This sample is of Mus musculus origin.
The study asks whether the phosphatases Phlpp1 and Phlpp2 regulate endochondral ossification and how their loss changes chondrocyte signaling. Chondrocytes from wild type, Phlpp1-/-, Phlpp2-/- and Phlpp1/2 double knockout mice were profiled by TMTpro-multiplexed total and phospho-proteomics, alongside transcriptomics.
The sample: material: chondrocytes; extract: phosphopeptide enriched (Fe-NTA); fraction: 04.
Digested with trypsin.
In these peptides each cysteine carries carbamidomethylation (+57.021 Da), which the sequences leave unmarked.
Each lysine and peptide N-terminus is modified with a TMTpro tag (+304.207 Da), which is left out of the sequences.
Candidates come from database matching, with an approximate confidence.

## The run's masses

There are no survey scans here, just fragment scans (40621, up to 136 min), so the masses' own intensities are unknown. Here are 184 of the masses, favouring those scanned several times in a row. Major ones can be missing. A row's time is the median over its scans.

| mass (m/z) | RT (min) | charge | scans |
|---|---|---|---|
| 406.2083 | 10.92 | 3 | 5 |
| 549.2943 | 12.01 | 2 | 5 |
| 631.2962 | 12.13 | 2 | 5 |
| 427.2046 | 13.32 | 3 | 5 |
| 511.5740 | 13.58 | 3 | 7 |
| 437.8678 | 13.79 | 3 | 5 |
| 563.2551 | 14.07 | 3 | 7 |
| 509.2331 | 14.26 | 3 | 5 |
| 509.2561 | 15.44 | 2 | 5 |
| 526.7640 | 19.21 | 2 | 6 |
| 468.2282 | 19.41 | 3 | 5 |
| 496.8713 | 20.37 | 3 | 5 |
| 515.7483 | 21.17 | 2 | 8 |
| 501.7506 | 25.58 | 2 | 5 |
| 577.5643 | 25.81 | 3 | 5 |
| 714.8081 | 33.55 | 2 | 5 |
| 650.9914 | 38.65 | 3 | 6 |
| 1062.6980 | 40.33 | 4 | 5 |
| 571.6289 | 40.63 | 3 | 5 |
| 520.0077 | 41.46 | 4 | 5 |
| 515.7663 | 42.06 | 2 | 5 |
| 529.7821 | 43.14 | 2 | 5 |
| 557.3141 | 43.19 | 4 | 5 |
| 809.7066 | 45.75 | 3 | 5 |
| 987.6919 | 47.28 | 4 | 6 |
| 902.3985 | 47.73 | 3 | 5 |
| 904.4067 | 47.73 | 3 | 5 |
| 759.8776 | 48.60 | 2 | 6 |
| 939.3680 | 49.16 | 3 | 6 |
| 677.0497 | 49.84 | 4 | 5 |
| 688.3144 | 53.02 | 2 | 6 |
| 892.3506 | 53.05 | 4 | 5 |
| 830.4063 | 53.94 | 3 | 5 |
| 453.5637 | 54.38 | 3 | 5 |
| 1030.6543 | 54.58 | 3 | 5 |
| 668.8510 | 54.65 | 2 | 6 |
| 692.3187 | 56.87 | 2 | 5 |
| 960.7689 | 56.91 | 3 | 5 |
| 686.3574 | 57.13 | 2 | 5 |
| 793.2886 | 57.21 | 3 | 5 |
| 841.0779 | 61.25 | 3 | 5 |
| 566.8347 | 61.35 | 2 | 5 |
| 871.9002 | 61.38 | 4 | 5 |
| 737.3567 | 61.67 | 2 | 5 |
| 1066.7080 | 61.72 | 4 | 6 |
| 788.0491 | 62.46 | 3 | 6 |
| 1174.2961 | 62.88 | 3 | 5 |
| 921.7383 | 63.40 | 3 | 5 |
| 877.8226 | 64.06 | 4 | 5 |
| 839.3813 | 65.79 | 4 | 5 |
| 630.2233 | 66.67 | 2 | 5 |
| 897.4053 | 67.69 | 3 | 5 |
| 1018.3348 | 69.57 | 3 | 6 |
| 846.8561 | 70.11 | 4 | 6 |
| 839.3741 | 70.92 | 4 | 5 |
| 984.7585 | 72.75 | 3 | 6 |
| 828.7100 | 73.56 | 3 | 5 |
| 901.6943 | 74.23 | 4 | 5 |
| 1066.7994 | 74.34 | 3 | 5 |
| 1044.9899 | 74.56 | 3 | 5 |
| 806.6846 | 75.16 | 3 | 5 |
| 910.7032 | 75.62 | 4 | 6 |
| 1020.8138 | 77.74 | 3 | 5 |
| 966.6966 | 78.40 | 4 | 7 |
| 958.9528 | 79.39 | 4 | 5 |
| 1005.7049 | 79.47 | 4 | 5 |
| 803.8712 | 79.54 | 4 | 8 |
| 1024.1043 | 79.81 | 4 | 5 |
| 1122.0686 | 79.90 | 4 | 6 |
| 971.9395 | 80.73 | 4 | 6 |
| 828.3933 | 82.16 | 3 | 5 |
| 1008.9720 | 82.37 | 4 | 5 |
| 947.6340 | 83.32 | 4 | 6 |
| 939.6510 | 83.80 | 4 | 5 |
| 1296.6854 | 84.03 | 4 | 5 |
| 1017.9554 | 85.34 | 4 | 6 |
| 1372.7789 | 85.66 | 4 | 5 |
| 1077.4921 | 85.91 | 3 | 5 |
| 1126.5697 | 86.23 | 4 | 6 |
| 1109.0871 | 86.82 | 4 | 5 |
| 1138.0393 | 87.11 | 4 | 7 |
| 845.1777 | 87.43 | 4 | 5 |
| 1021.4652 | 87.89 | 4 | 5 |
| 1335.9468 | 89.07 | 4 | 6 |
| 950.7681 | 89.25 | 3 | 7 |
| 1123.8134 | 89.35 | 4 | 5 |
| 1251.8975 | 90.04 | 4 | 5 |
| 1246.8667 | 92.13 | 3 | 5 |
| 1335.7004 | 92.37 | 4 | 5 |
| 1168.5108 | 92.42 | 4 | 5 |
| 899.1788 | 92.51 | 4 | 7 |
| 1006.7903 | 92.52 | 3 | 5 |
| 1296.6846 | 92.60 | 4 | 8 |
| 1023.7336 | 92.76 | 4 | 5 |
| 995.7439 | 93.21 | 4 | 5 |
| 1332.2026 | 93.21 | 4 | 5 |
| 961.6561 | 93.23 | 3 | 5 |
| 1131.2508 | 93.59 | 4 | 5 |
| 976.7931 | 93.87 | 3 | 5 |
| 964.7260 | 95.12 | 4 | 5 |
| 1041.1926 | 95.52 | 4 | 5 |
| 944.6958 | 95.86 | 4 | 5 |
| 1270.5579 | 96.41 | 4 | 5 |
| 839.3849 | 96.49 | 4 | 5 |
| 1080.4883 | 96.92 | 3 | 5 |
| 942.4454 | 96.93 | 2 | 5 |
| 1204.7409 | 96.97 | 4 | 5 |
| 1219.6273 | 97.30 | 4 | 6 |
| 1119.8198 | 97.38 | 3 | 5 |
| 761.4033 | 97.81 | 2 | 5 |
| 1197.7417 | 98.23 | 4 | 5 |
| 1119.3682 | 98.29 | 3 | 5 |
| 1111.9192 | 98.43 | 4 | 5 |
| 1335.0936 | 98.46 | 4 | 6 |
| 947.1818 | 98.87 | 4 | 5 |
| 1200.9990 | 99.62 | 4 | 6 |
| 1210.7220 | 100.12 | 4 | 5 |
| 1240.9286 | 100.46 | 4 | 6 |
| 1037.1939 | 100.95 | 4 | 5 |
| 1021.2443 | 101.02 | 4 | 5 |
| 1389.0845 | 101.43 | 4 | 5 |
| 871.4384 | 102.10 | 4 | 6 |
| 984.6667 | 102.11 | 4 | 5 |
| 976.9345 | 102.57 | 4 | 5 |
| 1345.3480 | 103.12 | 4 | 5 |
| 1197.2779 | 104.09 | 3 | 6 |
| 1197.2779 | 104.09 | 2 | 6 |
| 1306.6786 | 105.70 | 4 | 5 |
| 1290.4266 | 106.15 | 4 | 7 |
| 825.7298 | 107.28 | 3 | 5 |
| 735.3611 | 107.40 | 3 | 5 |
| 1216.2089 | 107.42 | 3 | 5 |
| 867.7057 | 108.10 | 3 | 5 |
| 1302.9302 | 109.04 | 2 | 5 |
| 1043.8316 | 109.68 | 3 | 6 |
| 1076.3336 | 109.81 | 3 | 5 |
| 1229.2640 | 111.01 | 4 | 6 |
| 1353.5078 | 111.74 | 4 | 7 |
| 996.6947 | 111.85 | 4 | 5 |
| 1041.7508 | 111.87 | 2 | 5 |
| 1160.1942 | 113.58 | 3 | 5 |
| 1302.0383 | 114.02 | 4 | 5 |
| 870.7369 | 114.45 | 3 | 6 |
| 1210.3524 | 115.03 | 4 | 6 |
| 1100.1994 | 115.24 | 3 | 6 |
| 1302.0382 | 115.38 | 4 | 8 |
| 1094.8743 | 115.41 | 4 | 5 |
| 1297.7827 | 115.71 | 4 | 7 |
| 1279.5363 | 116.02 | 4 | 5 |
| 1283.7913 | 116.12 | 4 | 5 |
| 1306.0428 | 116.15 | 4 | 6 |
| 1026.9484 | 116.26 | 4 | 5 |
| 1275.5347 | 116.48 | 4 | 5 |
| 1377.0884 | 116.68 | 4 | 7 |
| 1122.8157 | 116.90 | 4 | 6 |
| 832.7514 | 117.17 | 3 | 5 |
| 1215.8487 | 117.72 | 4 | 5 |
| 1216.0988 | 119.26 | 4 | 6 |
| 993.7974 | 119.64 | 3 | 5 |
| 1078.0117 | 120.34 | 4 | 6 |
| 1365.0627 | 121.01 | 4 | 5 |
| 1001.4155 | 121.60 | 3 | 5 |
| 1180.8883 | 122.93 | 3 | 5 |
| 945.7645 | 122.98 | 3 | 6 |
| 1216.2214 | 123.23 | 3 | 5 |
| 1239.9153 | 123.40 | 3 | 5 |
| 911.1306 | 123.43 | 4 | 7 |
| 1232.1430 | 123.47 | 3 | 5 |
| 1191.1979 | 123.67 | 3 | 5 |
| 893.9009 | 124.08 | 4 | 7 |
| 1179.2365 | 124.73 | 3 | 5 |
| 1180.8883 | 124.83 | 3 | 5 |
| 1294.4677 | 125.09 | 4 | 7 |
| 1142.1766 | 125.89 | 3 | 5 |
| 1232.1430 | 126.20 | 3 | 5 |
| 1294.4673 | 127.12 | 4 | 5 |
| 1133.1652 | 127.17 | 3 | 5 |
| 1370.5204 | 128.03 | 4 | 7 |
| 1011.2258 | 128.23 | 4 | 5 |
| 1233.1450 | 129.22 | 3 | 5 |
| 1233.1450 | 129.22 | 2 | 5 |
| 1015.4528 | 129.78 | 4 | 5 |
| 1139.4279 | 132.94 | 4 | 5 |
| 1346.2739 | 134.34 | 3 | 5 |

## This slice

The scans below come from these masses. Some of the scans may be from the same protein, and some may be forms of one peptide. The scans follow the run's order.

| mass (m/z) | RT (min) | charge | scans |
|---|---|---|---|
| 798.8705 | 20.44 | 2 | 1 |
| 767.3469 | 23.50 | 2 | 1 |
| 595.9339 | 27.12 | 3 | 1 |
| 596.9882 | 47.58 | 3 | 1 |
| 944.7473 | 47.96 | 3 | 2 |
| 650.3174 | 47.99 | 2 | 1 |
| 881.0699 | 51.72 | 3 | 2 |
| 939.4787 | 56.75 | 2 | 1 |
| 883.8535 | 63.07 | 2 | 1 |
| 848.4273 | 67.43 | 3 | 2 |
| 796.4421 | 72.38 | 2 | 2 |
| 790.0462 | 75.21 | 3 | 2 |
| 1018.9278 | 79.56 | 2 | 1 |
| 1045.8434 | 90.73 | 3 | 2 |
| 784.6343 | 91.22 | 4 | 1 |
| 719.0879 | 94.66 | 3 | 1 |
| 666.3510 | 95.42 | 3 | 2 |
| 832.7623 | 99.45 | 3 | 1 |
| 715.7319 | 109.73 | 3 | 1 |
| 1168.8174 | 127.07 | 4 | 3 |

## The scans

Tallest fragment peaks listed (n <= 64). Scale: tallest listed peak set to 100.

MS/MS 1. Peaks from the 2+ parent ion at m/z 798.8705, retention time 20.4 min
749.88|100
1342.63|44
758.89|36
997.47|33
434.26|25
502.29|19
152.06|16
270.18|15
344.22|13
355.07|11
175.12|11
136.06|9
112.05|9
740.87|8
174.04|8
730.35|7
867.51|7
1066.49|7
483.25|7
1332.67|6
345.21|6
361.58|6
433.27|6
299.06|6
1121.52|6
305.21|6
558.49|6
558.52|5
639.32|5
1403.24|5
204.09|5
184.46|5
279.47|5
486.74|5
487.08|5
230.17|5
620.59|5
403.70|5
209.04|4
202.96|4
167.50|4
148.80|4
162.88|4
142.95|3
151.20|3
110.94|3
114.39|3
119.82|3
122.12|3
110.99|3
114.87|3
Peptide call: QS(ph)PSSSPTHER
Reliability: 90%
Alternatives: nothing close
Identified fragments:
175.12	y1
305.21	intact tag
433.27	b1
502.29	b2-H3PO4
639.32	y5
749.88	parent-H3PO4(2+)
997.47	y9
1066.49	y10-H3PO4

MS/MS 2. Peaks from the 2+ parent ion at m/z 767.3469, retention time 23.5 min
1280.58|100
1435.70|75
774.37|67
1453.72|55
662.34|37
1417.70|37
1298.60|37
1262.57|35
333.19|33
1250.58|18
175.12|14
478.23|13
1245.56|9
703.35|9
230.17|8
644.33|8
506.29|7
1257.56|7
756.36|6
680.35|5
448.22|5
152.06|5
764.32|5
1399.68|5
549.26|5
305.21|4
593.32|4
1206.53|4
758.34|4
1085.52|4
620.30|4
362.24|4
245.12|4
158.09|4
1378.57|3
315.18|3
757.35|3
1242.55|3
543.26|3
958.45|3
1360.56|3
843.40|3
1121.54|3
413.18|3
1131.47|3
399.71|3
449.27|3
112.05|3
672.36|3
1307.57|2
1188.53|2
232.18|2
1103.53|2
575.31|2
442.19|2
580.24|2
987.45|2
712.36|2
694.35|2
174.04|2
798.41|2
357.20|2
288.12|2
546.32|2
Peptide call: GSGSS(ph)PGATDASR
Reliability: 99%
Alternatives: nothing close
Identified fragments:
158.09	y1-NH3
175.12	y1
245.12	y2-NH3
288.12	int ATD
305.21	intact tag
315.18	y3-H2O
333.19	y3
362.24	b1
442.19	int PGATD
448.22	y4
449.27	b2
506.29	b3
549.26	y5
575.31	b4-H2O
593.32	b4
620.30	y6
662.34	b5-H3PO4
756.36	y8-H2O
757.35	y8-NH3
758.34	parent-H2O(2+)
774.37	y8
843.40	y9-H3PO4
987.45	y11-H3PO4
1103.53	b10-H3PO4

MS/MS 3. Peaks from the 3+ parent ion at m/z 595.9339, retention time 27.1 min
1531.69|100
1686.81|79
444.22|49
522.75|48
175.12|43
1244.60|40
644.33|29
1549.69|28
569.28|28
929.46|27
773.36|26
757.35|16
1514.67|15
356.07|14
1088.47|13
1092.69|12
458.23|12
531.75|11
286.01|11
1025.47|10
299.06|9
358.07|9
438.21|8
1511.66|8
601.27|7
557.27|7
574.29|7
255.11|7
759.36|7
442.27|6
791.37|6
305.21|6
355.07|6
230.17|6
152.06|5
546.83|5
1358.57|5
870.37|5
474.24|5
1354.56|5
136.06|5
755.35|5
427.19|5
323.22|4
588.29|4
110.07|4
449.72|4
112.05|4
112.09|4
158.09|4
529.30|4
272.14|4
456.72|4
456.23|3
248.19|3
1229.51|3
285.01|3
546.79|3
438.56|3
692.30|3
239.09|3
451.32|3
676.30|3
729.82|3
Peptide call: HSDDRPYS(ph)PGDR
Reliability: 99%
Alternatives: nothing close
Identified fragments:
110.07	imm H
112.09	imm R-NH3
158.09	y1-NH3
175.12	y1
272.14	y2-H2O
305.21	intact tag
427.19	y4-NH3
442.27	b1
444.22	y4
449.72	b5-NH3(2+)
458.23	b5(2+)
522.75	y9-H3PO4(2+)
529.30	b2
588.29	b7(2+)
644.33	b3
676.30	y6-H3PO4
757.35	b11-H3PO4(2+)
759.36	b4
773.36	y7-H3PO4
929.46	y8-H3PO4
1244.60	b8-H3PO4

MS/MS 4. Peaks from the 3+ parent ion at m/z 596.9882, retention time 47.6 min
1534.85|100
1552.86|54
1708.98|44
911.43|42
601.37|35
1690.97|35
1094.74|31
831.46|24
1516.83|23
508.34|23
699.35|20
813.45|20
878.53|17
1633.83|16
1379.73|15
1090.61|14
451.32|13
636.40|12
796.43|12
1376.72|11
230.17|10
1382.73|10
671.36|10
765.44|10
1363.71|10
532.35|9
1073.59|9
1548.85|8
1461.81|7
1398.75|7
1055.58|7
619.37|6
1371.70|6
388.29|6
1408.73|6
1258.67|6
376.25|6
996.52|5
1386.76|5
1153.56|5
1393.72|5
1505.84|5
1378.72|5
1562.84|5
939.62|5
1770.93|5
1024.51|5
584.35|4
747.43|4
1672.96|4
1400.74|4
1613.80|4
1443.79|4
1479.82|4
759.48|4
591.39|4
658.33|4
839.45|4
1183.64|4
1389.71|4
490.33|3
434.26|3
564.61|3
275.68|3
Peptide call: ARS(ph)PDIEQGK
Reliability: 99%
Alternatives: nothing close
Identified fragments:
376.25	b1
451.32	y1
490.33	y2-H2O
508.34	y2
532.35	b2
601.37	b3-H3PO4
619.37	y3-NH3
636.40	y3
671.36	a3
699.35	b3
747.43	y4-H2O
765.44	y4
813.45	b5-H3PO4
878.53	y5
911.43	b5
996.52	a6
1024.51	b6
1055.58	b7-H3PO4
1090.61	y7
1153.56	b7
1183.64	b8-H3PO4

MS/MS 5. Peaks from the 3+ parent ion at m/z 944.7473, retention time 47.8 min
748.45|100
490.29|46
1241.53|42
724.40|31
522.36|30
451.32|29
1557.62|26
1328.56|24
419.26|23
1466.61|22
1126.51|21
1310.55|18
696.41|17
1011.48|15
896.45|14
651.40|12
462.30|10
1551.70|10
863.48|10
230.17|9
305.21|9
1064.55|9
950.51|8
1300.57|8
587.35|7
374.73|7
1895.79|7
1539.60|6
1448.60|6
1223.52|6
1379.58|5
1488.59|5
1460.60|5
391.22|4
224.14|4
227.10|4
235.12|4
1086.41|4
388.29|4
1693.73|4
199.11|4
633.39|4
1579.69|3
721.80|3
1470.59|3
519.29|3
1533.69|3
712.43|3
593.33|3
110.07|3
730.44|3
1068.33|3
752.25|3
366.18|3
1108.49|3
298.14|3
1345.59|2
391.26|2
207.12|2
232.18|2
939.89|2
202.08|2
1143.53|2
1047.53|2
Peptide call: NAPHGDDDDSCS(ph)INSDPEAK
Reliability: 98%
Alternatives: nothing close
Identified fragments:
110.07	imm H
199.11	int PE-CO
202.08	int NS
207.12	int PH-CO
227.10	int PE
235.12	int PH
298.14	int PEA
305.21	intact tag
374.73	y4(2+)
391.22	b5(2+)
391.26	a1
419.26	b1
451.32	y1
462.30	a2
490.29	b2
522.36	y2
587.35	b3
633.39	y3-H2O
651.40	y3
696.41	a4
724.40	b4
730.44	y4-H2O
748.45	y4
863.48	y5
896.45	b6
950.51	y6
1011.48	b7
1047.53	y7-NH3
1064.55	y7
1108.49	b8-H2O
1126.51	b8
1223.52	b9-H2O
1241.53	b9
1300.57	a10
1310.55	b10-H2O
1328.56	b10
1460.60	a11
1470.59	b11-H2O
1488.59	b11
1557.62	b12-H3PO4

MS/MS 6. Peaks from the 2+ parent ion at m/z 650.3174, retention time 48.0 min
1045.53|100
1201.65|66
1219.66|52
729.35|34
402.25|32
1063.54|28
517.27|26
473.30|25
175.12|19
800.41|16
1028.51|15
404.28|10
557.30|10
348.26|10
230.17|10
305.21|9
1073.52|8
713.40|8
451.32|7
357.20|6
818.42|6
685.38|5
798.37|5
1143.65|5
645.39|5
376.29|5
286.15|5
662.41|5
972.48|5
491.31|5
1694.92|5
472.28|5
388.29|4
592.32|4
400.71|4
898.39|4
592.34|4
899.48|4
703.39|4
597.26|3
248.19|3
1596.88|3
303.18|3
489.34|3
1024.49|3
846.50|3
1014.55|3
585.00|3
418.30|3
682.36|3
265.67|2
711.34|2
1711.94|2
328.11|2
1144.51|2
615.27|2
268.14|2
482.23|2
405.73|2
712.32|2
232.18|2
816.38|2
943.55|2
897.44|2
Peptide call: VS(ph)PDDVQR
Reliability: 99%
Alternatives: nothing close
Identified fragments:
175.12	y1
286.15	y2-NH3
303.18	y2
305.21	intact tag
328.11	int PDD
376.29	a1
402.25	y3
404.28	b1
473.30	b2-H3PO4
517.27	y4
615.27	y5-NH3
685.38	b4-H3PO4
711.34	y6-H2O
712.32	y6-NH3
729.35	y6
798.37	y7-H3PO4
800.41	b5-H3PO4
898.39	b5
899.48	b6-H3PO4

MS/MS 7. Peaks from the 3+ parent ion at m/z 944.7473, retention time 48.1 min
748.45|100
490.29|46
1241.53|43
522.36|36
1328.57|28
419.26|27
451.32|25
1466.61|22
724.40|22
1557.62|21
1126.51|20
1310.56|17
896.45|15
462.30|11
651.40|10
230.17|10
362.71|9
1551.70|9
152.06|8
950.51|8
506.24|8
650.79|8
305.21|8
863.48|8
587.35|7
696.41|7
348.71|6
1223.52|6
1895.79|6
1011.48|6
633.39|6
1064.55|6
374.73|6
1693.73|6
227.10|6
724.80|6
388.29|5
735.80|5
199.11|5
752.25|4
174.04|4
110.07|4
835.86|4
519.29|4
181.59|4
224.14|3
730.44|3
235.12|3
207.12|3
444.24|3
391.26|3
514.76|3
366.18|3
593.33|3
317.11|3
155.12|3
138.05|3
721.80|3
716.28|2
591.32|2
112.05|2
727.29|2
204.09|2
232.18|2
Same precursor as scan 5 and at about the same time. Shared peaks include that scan's y1, y2, y3, y4, y4(2+), y5, y6 and y7.
Peptide call: NAPHGDDDDSCS(ph)INSDPEAK
Reliability: 65%
Alternatives: NAPHGDDDDS(ph)CSINSDPEAK (confidence 30%)
Identified fragments (best match):
110.07	imm H
199.11	int PE-CO
207.12	int PH-CO
227.10	int PE
235.12	int PH
305.21	intact tag
317.11	int NSD
362.71	b4(2+)
374.73	y4(2+)
391.26	a1
419.26	b1
451.32	y1
462.30	a2
490.29	b2
506.24	b7(2+)
522.36	y2
587.35	b3
633.39	y3-H2O
651.40	y3
696.41	a4
724.40	b4
730.44	y4-H2O
735.80	b11-H2O(2+)
748.45	y4
835.86	b13-H3PO4(2+)
863.48	y5
896.45	b6
950.51	y6
1011.48	b7
1064.55	y7
1126.51	b8
1223.52	b9-H2O
1241.53	b9
1310.56	b10-H2O
1328.57	b10
1557.62	b12-H3PO4

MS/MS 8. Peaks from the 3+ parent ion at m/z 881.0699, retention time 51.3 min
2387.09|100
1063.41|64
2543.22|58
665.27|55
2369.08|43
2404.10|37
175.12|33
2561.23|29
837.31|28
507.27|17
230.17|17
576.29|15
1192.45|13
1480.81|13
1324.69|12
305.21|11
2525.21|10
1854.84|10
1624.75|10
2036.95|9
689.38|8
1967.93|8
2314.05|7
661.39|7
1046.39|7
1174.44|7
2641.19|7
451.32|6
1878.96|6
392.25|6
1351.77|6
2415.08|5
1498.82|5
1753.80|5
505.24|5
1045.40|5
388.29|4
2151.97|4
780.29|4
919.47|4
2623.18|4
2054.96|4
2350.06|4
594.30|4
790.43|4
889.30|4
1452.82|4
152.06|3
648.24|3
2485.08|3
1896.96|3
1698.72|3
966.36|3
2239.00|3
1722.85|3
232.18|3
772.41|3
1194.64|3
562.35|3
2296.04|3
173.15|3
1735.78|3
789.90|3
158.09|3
Peptide call: SDS(ph)ITEKEPEGDCSQDR
Reliability: 85%
Alternatives: SDSIT(ph)EKEPEGDCSQDR (confidence 15%)
Identified fragments (best match):
158.09	y1-NH3
175.12	y1
305.21	intact tag
392.25	b1
505.24	y4
507.27	b2
562.35	int EK
576.29	b3-H3PO4
648.24	y5-NH3
665.27	y5
689.38	b4-H3PO4
780.29	y6
789.90	b8(2+)
790.43	b5-H3PO4
837.31	y7
919.47	b6-H3PO4
966.36	y8
1045.40	y9-H2O
1046.39	y9-NH3
1063.41	y9
1174.44	y10-H2O
1192.45	y10
1351.77	b7-H3PO4
1480.81	b8-H3PO4
1624.75	y11
1735.78	y12-H2O
1753.80	y12
1854.84	y13
1878.96	b12-H3PO4
1967.93	y14
2036.95	y15-H3PO4
2151.97	y16-H3PO4
2641.19	parent

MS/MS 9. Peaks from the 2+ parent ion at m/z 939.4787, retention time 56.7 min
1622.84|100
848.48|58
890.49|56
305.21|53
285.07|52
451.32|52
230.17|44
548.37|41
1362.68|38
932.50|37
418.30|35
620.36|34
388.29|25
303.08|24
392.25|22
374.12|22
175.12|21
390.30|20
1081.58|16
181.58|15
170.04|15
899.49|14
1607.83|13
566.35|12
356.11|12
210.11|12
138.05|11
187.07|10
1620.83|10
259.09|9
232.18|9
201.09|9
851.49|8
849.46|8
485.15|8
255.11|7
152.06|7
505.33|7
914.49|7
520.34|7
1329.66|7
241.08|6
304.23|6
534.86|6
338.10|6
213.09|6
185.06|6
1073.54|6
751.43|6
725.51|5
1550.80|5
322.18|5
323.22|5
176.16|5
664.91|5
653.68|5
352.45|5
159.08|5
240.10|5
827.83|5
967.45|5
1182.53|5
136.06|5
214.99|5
Peptide call: SIDTQT(ph)PGGADK
Reliability: 95%
Alternatives: nothing close
Identified fragments:
305.21	intact tag
392.25	b1
451.32	y1
505.33	b2
566.35	y2
620.36	b3
751.43	y5
848.48	y6
849.46	b5
890.49	parent-H3PO4(2+)
932.50	b6-H3PO4
1329.66	b11-H3PO4

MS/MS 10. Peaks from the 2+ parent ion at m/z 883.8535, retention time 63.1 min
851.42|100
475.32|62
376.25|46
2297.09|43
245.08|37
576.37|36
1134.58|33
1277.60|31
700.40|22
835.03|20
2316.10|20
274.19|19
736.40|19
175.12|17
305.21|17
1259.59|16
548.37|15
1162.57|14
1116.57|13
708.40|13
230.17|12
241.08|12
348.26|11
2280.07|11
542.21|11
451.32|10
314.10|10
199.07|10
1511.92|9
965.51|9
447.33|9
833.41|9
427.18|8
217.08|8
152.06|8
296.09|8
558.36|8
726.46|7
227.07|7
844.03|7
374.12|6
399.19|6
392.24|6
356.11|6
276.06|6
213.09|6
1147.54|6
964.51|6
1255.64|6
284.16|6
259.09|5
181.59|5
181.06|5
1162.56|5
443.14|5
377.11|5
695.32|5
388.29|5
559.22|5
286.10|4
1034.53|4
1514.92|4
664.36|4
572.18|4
Peptide call: AVTCDIS(ph)EDEED
Reliability: 99%
Alternatives: nothing close
Identified fragments:
241.08	int EE-H2O
245.08	y2-H2O
259.09	int EE
276.06	int CD
305.21	intact tag
348.26	a1
374.12	y3-H2O
376.25	b1
377.11	int TCD
447.33	a2
475.32	b2
548.37	a3
558.36	b3-H2O
576.37	b3
708.40	a4
736.40	b4
833.41	b5-H2O
851.42	b5
964.51	b6
1162.57	b8-H3PO4
1277.60	b9-H3PO4

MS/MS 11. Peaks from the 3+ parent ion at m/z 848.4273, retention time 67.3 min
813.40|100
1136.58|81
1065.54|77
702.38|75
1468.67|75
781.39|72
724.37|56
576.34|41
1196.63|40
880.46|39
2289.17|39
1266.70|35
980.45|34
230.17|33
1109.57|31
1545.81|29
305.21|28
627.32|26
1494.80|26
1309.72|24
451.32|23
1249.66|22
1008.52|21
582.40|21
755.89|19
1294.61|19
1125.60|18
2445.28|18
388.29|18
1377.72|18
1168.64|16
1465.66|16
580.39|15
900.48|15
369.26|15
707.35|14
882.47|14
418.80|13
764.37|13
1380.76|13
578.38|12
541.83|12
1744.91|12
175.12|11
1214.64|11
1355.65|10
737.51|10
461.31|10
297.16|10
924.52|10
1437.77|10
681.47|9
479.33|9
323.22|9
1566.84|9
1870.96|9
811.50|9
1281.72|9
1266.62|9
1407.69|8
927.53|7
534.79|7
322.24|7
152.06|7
Peptide call: RN(deam)GS(ph)PTPAGALAGGAVGPPGGPGSR
Reliability: 90%
Alternatives: nothing close
Identified fragments:
175.12	y1
297.16	int PAGA
305.21	intact tag
461.31	b1
534.79	b8-H3PO4(2+)
576.34	b2
627.32	y7
702.38	b4-H3PO4
707.35	y8-NH3
724.37	y8
764.37	y9-NH3
781.39	y9
880.46	y10
900.48	b6-H3PO4
980.45	b6-H2O
1008.52	y12
1065.54	y13
1125.60	b9-H3PO4
1136.58	y14
1196.63	b10-H3PO4
1249.66	y15
1266.62	a10
1294.61	b10
1309.72	b11-H3PO4
1377.72	y17
1380.76	b12-H3PO4
1407.69	b11
1437.77	b13-H3PO4
1494.80	b14-H3PO4
1545.81	y19

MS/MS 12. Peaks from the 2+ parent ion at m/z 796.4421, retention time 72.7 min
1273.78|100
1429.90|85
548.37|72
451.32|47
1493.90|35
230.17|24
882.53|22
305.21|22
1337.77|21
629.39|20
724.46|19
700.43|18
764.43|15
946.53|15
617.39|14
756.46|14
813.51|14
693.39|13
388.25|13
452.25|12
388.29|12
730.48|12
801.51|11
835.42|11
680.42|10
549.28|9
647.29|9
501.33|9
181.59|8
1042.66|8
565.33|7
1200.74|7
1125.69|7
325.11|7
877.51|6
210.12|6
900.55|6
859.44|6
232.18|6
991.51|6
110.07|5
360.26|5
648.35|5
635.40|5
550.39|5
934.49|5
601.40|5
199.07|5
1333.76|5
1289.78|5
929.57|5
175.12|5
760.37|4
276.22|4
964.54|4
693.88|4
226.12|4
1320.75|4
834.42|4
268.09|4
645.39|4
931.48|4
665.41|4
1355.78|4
Peptide call: M(ox)LQAIS(ph)PK
Reliability: 95%
Alternatives: M(ox)LQALS(ph)PK (confidence 5%)
Identified fragments (best match):
305.21	intact tag
451.32	y1
452.25	b1
501.33	b2-CH4SO
548.37	y2
565.33	b2
617.39	y3-H3PO4
629.39	b3-CH4SO
693.39	b3
700.43	b4-CH4SO
730.48	y4-H3PO4
764.43	b4
801.51	y5-H3PO4
813.51	b5-CH4SO
877.51	b5
929.57	y6-H3PO4
946.53	b6-H3PO4
1042.66	y7-H3PO4

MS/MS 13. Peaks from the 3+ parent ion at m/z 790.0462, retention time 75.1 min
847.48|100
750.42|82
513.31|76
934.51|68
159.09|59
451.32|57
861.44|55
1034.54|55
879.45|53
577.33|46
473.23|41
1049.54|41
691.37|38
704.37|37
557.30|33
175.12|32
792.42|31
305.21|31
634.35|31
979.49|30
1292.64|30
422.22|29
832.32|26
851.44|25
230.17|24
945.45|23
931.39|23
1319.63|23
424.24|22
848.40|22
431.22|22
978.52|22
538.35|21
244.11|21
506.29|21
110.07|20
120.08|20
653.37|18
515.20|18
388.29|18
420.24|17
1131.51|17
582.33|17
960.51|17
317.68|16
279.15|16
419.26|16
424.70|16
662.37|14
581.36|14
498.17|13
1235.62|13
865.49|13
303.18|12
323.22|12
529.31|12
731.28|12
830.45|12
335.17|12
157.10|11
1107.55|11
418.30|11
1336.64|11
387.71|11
Peptide call: NSAGGTSVGWDSPPAS(ph)PLQR
Reliability: 99%
Alternatives: nothing close
Identified fragments:
157.10	int VG
159.09	imm W
175.12	y1
244.11	int GW
303.18	y2
305.21	intact tag
419.26	b1
424.24	y8-H3PO4(2+)
424.70	y7(2+)
473.23	y8(2+)
506.29	b2
513.31	y4
577.33	b3
582.33	y5-H3PO4
634.35	b4
653.37	y6-H3PO4
691.37	b5
750.42	y7-H3PO4
792.42	b6
847.48	y8-H3PO4
848.40	y7
861.44	b7-H2O
879.45	b7
934.51	y9-H3PO4
945.45	y8
960.51	b8-H2O
978.52	b8
1049.54	y10-H3PO4
1235.62	y11-H3PO4
1292.64	y12-H3PO4
1336.64	b11

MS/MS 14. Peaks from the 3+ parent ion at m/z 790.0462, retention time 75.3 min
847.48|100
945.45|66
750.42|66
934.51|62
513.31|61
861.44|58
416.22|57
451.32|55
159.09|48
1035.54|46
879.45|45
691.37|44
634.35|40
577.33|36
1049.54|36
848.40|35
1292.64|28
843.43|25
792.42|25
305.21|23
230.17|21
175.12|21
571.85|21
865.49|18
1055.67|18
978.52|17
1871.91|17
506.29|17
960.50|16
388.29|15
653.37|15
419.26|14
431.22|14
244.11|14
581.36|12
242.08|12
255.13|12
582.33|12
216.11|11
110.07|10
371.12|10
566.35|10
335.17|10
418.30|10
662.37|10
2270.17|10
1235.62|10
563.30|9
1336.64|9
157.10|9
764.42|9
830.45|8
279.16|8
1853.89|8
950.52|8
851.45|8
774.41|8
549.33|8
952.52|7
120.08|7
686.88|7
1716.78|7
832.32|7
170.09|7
Same precursor as scan 13 and at about the same time. The peaks in common include that scan's b6, b7, b8, b11, y1, y4, y7 and y8.
Peptide call: NSAGGTSVGWDSPPAS(ph)PLQR
Reliability: 99%
Alternatives: nothing close
Identified fragments:
157.10	int VG
159.09	imm W
175.12	y1
216.11	int GW-CO
244.11	int GW
305.21	intact tag
419.26	b1
506.29	b2
513.31	y4
549.33	a3
577.33	b3
582.33	y5-H3PO4
634.35	b4
653.37	y6-H3PO4
691.37	b5
750.42	y7-H3PO4
764.42	a6
774.41	b6-H2O
792.42	b6
847.48	y8-H3PO4
848.40	y7
851.45	a7
861.44	b7-H2O
879.45	b7
934.51	y9-H3PO4
945.45	y8
950.52	a8
960.50	b8-H2O
978.52	b8
1035.54	b9
1049.54	y10-H3PO4
1235.62	y11-H3PO4
1292.64	y12-H3PO4
1336.64	b11
1716.78	y16-H2O

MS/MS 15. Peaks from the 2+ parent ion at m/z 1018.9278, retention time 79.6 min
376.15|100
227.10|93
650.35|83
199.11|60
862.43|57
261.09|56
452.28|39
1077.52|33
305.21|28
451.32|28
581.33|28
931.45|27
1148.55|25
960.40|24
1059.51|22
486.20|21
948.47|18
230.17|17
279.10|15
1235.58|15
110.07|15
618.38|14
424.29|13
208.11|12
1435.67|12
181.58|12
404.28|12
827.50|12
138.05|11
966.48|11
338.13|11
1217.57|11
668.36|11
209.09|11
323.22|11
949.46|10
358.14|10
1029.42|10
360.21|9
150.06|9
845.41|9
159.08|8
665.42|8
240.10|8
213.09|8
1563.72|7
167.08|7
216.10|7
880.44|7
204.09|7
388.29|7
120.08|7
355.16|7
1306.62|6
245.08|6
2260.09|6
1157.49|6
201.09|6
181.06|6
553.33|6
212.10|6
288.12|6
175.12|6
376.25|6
Peptide call: FES(ph)PDSQASAEQPEM
Reliability: 99%
Alternatives: nothing close
Identified fragments:
120.08	imm F
150.06	y1
159.08	int AS
199.11	int PE-CO
201.09	int AE
209.09	int PE-H2O
213.09	int PD
216.10	int SQ
227.10	int PE
261.09	y2-H2O
279.10	y2
288.12	int SAE
305.21	intact tag
355.16	int EQP
358.14	y3-H2O
376.15	y3
424.29	a1
452.28	b1
486.20	y4-H2O
553.33	a2
581.33	b2
650.35	b3-H3PO4
862.43	b5-H3PO4
949.46	b6-H3PO4
960.40	b5
1029.42	b6-H2O
1077.52	b7-H3PO4
1148.55	b8-H3PO4
1157.49	b7-H2O
1235.58	b9-H3PO4
1306.62	b10-H3PO4
1435.67	b11-H3PO4
1563.72	b12-H3PO4

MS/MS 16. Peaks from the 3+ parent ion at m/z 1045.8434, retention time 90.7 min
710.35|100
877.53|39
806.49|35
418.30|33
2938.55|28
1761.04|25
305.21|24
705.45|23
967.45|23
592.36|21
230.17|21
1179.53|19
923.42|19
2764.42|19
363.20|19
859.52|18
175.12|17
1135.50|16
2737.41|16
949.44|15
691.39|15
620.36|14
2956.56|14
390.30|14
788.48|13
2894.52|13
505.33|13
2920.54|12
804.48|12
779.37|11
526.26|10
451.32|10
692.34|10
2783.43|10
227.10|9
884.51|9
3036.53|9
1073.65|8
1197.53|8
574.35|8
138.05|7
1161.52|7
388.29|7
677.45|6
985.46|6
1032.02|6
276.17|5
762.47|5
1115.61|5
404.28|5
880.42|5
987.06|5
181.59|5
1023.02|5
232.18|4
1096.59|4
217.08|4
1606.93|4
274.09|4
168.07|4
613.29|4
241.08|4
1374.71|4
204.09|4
Peptide call: LSSLTAPVGEKS(ph)PDSTS(ph)PSYSTR
Reliability: 98%
Alternatives: nothing close
Identified fragments:
175.12	y1
276.17	y2
305.21	intact tag
363.20	y3
390.30	a1
418.30	b1
505.33	b2
526.26	y4
574.35	b3-H2O
592.36	b3
613.29	y5
677.45	a4
692.34	y6-H2O
705.45	b4
710.35	y6
779.37	y7-H3PO4
788.48	b5-H2O
806.49	b5
859.52	b6-H2O
877.53	b6
880.42	y8-H3PO4
967.45	y9-H3PO4
987.06	b14-H3PO4(2+)
1073.65	b8
1179.53	y11-H3PO4
1761.04	b12-H3PO4

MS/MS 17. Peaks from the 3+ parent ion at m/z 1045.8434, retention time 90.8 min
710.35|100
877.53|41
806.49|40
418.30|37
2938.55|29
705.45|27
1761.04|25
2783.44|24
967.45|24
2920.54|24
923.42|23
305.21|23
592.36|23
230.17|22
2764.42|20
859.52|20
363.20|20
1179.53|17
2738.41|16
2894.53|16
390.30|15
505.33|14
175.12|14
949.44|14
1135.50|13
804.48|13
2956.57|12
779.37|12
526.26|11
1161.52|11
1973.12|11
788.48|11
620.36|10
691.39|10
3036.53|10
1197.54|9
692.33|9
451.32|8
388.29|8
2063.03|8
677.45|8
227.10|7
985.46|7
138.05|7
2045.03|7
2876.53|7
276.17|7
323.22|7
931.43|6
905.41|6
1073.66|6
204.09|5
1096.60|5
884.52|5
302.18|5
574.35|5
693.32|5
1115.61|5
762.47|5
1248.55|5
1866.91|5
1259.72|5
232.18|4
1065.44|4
Same precursor as scan 16 and at about the same time. Recurring here: that scan's b5, b6, b8, y1, y2, y3, y4 and y6.
Peptide call: LSSLTAPVGEKS(ph)PDSTS(ph)PSYSTR
Reliability: 95%
Alternatives: nothing close
Identified fragments:
175.12	y1
276.17	y2
305.21	intact tag
363.20	y3
390.30	a1
418.30	b1
505.33	b2
526.26	y4
574.35	b3-H2O
592.36	b3
677.45	a4
692.33	y6-H2O
693.32	y6-NH3
705.45	b4
710.35	y6
779.37	y7-H3PO4
788.48	b5-H2O
806.49	b5
859.52	b6-H2O
877.53	b6
967.45	y9-H3PO4
1073.66	b8
1179.53	y11-H3PO4
1259.72	b10
1761.04	b12-H3PO4
1973.12	b14-H3PO4

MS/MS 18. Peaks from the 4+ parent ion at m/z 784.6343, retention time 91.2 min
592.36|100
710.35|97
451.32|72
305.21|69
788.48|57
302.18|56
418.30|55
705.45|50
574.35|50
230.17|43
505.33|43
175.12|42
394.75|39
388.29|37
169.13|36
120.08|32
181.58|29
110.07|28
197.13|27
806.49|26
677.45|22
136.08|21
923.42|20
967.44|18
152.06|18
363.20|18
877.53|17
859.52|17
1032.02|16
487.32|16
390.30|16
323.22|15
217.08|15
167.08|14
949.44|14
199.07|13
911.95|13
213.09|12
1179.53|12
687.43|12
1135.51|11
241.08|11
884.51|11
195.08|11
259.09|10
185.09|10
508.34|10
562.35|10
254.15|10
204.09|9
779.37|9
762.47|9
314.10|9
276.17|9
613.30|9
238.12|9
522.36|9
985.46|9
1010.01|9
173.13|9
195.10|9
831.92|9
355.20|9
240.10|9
Same neutral mass as scan 16, in a different charge state. The peaks in common include that scan's b4, b5, b6, y1, y2, y3, y5 and y6.
Peptide call: LSSLTAPVGEKS(ph)PDSTS(ph)PSYSTR
Reliability: 80%
Alternatives: LSSLTAPVGEKS(ph)PDS(ph)TSPSYSTR (confidence 10%)
Identified fragments (best match):
136.08	imm Y
167.08	int PS-H2O
169.13	int PV-CO
175.12	y1
185.09	int PS
197.13	int PV
213.09	int PD
254.15	int PVG
276.17	y2
305.21	intact tag
363.20	y3
390.30	a1
418.30	b1
487.32	b2-H2O
505.33	b2
562.35	int EK
574.35	b3-H2O
592.36	b3
613.30	y5
677.45	a4
687.43	b4-H2O
705.45	b4
710.35	y6
779.37	y7-H3PO4
788.48	b5-H2O
806.49	b5
859.52	b6-H2O
877.53	b6
967.44	y9-H3PO4
1179.53	y11-H3PO4

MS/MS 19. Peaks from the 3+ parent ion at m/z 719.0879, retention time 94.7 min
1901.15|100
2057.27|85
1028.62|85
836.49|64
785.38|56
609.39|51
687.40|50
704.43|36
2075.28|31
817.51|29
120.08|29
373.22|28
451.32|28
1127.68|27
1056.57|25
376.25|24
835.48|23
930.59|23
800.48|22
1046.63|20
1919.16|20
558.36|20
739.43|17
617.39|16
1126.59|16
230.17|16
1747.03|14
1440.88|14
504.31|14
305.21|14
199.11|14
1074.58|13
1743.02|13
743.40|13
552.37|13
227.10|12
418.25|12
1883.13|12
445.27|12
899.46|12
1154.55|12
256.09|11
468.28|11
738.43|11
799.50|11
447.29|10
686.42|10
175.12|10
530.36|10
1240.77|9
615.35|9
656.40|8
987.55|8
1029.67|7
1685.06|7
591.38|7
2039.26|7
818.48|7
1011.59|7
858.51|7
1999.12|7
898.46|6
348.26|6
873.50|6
Peptide call: AAGISLIVPGKS(ph)PTR
Reliability: 99%
Alternatives: nothing close
Identified fragments:
175.12	y1
305.21	intact tag
348.26	a1
373.22	y3
376.25	b1
447.29	b2
504.31	b3
617.39	b4
686.42	b5-H2O
704.43	b5
799.50	b6-H2O
817.51	b6
930.59	b7
1028.62	y7-H3PO4
1029.67	b8
1126.59	y7
1127.68	y8-H3PO4
1240.77	y9-H3PO4
1440.88	y11-H3PO4
1685.06	b12-H3PO4

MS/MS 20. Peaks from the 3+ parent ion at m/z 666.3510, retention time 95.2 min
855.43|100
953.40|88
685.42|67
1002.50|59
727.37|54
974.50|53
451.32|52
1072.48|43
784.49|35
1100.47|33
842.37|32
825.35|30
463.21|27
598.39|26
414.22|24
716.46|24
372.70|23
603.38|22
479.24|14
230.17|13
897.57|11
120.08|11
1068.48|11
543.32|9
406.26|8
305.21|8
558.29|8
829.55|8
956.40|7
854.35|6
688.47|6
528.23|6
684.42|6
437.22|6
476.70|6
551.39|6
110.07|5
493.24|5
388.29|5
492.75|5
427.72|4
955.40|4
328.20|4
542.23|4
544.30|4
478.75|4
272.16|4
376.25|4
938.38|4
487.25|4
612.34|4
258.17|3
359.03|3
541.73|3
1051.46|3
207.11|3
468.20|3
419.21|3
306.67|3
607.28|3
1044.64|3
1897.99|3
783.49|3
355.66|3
Peptide call: THS(ph)DQFLVSFK
Reliability: 99%
Alternatives: nothing close
Identified fragments:
110.07	imm H
120.08	imm F
272.16	b2(2+)
305.21	intact tag
306.67	b3-H3PO4(2+)
355.66	b3(2+)
406.26	b1
451.32	y1
468.20	b5-H2O(2+)
541.73	b6-H2O(2+)
542.23	b6-NH3(2+)
543.32	b2
558.29	b7-H3PO4(2+)
598.39	y2
607.28	b7(2+)
612.34	b3-H3PO4
685.42	y3
727.37	b4-H3PO4
784.49	y4
825.35	b4
855.43	b5-H3PO4
897.57	y5
953.40	b5
1002.50	b6-H3PO4
1044.64	y6
1072.48	a6
1100.47	b6

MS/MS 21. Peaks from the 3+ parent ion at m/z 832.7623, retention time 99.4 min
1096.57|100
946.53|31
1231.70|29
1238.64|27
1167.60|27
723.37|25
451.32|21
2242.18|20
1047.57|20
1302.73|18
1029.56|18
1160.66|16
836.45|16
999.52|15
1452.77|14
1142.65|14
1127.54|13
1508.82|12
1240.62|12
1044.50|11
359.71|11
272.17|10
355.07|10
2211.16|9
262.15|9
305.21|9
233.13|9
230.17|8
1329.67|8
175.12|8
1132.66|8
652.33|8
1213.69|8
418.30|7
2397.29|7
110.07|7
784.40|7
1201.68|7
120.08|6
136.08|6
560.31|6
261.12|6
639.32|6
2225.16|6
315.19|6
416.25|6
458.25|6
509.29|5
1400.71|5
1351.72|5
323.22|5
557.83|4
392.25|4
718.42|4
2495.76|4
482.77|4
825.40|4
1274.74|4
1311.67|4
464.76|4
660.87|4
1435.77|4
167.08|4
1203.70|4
Peptide call: RTSS(ph)LDTLAAPYLAGHWPR
Reliability: 45%
Alternatives: RTS(ph)SLDTLAAPYLAGHWPR (confidence 30%); RT(ph)SSLDTLAAPYLAGHWPR (confidence 20%)
Identified fragments (best match):
110.07	imm H
136.08	imm Y
175.12	y1
233.13	int PY-CO
261.12	int PY
272.17	y2
305.21	intact tag
359.71	b4-H3PO4(2+)
416.25	b5-H3PO4(2+)
458.25	y3
639.32	int PYLAGH
652.33	y5
718.42	b4-H3PO4
723.37	y6
784.40	y14(2+)
836.45	y7
946.53	b6-H3PO4
999.52	y8
1044.50	b6
1047.57	b7-H3PO4
1096.57	y9
1127.54	b7-H2O
1160.66	b8-H3PO4
1167.60	y10
1231.70	b9-H3PO4
1238.64	y11
1240.62	b8-H2O
1302.73	b10-H3PO4
1311.67	b9-H2O
1329.67	b9
1351.72	y12
1400.71	b10
1452.77	y13

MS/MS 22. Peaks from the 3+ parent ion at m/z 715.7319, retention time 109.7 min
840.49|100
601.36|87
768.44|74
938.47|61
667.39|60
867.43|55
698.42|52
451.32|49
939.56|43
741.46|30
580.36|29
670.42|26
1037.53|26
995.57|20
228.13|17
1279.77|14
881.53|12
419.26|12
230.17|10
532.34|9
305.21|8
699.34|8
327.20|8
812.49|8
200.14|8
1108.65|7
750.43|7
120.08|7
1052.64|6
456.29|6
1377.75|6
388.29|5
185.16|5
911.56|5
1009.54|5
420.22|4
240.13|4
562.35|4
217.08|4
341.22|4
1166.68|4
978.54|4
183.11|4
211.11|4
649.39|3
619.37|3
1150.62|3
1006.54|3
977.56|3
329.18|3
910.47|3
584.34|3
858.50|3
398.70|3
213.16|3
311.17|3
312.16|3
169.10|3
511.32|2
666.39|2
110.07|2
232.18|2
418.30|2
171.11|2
Peptide call: NLS(ph)PAAVINLTSEK
Reliability: 99%
Alternatives: nothing close
Identified fragments:
169.10	int PA
171.11	int AV
185.16	int VI-CO
200.14	int IN-CO
213.16	int VI
217.08	int SE
228.13	int IN
240.13	int PAA
305.21	intact tag
311.17	int NLT-H2O
327.20	int VIN
329.18	int NLT
341.22	int INL
419.26	b1
451.32	y1
532.34	b2
562.35	y2-H2O
580.36	y2
601.36	b3-H3PO4
649.39	y3-H2O
666.39	y10-H2O(2+)
667.39	y3
698.42	b4-H3PO4
699.34	b3
750.43	y4-H2O
768.44	y4
840.49	b6-H3PO4
867.43	b5
881.53	y5
910.47	a6
938.47	b6
939.56	b7-H3PO4
977.56	y6-H2O
978.54	y6-NH3
995.57	y6
1009.54	a7
1037.53	b7
1052.64	b8-H3PO4
1108.65	y7
1150.62	b8
1166.68	b9-H3PO4
1279.77	b10-H3PO4
1377.75	b10

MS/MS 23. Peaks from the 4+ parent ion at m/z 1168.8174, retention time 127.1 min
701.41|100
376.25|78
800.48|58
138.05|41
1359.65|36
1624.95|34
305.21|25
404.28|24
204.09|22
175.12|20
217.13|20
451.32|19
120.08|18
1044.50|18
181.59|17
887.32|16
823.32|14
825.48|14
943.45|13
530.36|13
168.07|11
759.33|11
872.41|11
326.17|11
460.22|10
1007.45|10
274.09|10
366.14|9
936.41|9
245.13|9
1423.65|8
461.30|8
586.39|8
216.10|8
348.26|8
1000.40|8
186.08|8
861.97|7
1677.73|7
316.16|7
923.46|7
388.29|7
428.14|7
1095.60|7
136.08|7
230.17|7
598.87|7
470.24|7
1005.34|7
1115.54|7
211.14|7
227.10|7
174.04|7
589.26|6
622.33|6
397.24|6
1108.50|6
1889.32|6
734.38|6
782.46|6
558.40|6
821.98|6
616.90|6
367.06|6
Peptide call: APLDVPES(ph)PKPFSQIQAVFAGSDDPFATALSM(ox)SEM(ox)DR
Reliability: 85%
Alternatives: nothing close
Identified fragments:
120.08	imm F
175.12	y1
211.14	int PL
216.10	int SQ
217.13	int PF-CO
227.10	int PE
245.13	int PF
305.21	intact tag
316.16	int PFA
326.17	int PLD
348.26	a1
376.25	b1
460.22	int PFSQ
530.36	int PK
558.40	a3
586.39	b3
589.26	y5-CH4SO
701.41	b4
800.48	b5
823.32	y7-CH4SO
861.97	b10(2+)
887.32	y7
923.46	int PES(ph)PK
936.41	y8-CH4SO
1000.40	y8
1007.45	y9-CH4SO
1095.60	b8-H3PO4
1108.50	y10-CH4SO
1423.65	y13-CH4SO
1624.95	b10-H3PO4

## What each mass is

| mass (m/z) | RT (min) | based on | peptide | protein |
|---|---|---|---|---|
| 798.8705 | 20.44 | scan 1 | QS(ph)PSSSPTHER | Pcyt1a |
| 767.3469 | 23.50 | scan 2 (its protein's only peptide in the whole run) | GSGSS(ph)PGATDASR | Ppm1m (rests on one peptide) |
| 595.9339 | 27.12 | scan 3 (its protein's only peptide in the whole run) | HSDDRPYS(ph)PGDR | Clspn (rests on one peptide) |
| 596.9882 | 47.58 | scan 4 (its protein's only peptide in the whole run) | ARS(ph)PDIEQGK | Lca5 (rests on one peptide) |
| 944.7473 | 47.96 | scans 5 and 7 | NAPHGDDDDSCS(ph)INSDPEAK | Apbb2 |
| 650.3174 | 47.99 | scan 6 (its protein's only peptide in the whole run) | VS(ph)PDDVQR | Eif2ak2 (rests on one peptide) |
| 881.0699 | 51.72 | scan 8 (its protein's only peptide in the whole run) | SDS(ph)ITEKEPEGDCSQDR (site uncertain) | Gnl2 (rests on one peptide) |
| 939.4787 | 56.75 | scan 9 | SIDTQT(ph)PGGADK | Fam117b |
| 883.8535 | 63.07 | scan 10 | AVTCDIS(ph)EDEED | Pcyt1a |
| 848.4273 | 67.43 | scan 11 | RN(deam)GS(ph)PTPAGALAGGAVGPPGGPGSR | Fam117b |
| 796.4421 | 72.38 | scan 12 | M(ox)LQAIS(ph)PK | Pcyt1a (or a close relative) |
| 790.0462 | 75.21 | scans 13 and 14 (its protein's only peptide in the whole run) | NSAGGTSVGWDSPPAS(ph)PLQR | Snta1 (rests on one peptide) |
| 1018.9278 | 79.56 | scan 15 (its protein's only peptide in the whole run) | FES(ph)PDSQASAEQPEM | Vps26a (rests on one peptide) |
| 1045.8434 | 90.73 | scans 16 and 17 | LSSLTAPVGEKS(ph)PDSTS(ph)PSYSTR | Trappc12 |
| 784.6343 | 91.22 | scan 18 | LSSLTAPVGEKS(ph)PDSTS(ph)PSYSTR (site uncertain) | Trappc12 |
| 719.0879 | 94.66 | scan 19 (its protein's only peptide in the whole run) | AAGISLIVPGKS(ph)PTR | Rap1gap (rests on one peptide) |
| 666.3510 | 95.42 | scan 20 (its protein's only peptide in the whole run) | THS(ph)DQFLVSFK | Atp5f1c (rests on one peptide) |
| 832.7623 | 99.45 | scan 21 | RTSS(ph)LDTLAAPYLAGHWPR (site uncertain) | Fam117b |
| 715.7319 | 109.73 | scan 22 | NLS(ph)PAAVINLTSEK | Apbb2 |
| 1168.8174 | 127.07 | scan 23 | APLDVPES(ph)PKPFSQIQAVFAGSDDPFATALSM(ox)SEM(ox)DR | Trappc12 |

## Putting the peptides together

- Scans 1, 10 and 12: 3 peptides of Choline-phosphate cytidylyltransferase A (Pcyt1a, P49586). These scans cover residues 310-328 and 356-367 of its 367 residues. 1 of the peptides could also come from a close relative.
- Scans 5, 7 and 22: 2 peptides of Amyloid beta precursor protein binding family B member 2 (Apbb2, Q9DBR4). These scans cover residues 121-134 and 398-417 of its 760 residues.
- Scans 9, 11 and 21: 3 peptides of Protein FAM117B (Fam117b, Q3U3E2). These scans cover residues 7-31, 213-231 and 386-397 of its 584 residues.
- Scans 16, 17, 18 and 23: 2 peptides of Trafficking protein particle complex subunit 12 (Trappc12, Q8K2L8). These scans cover residues 298-320 and 331-367 of its 797 residues.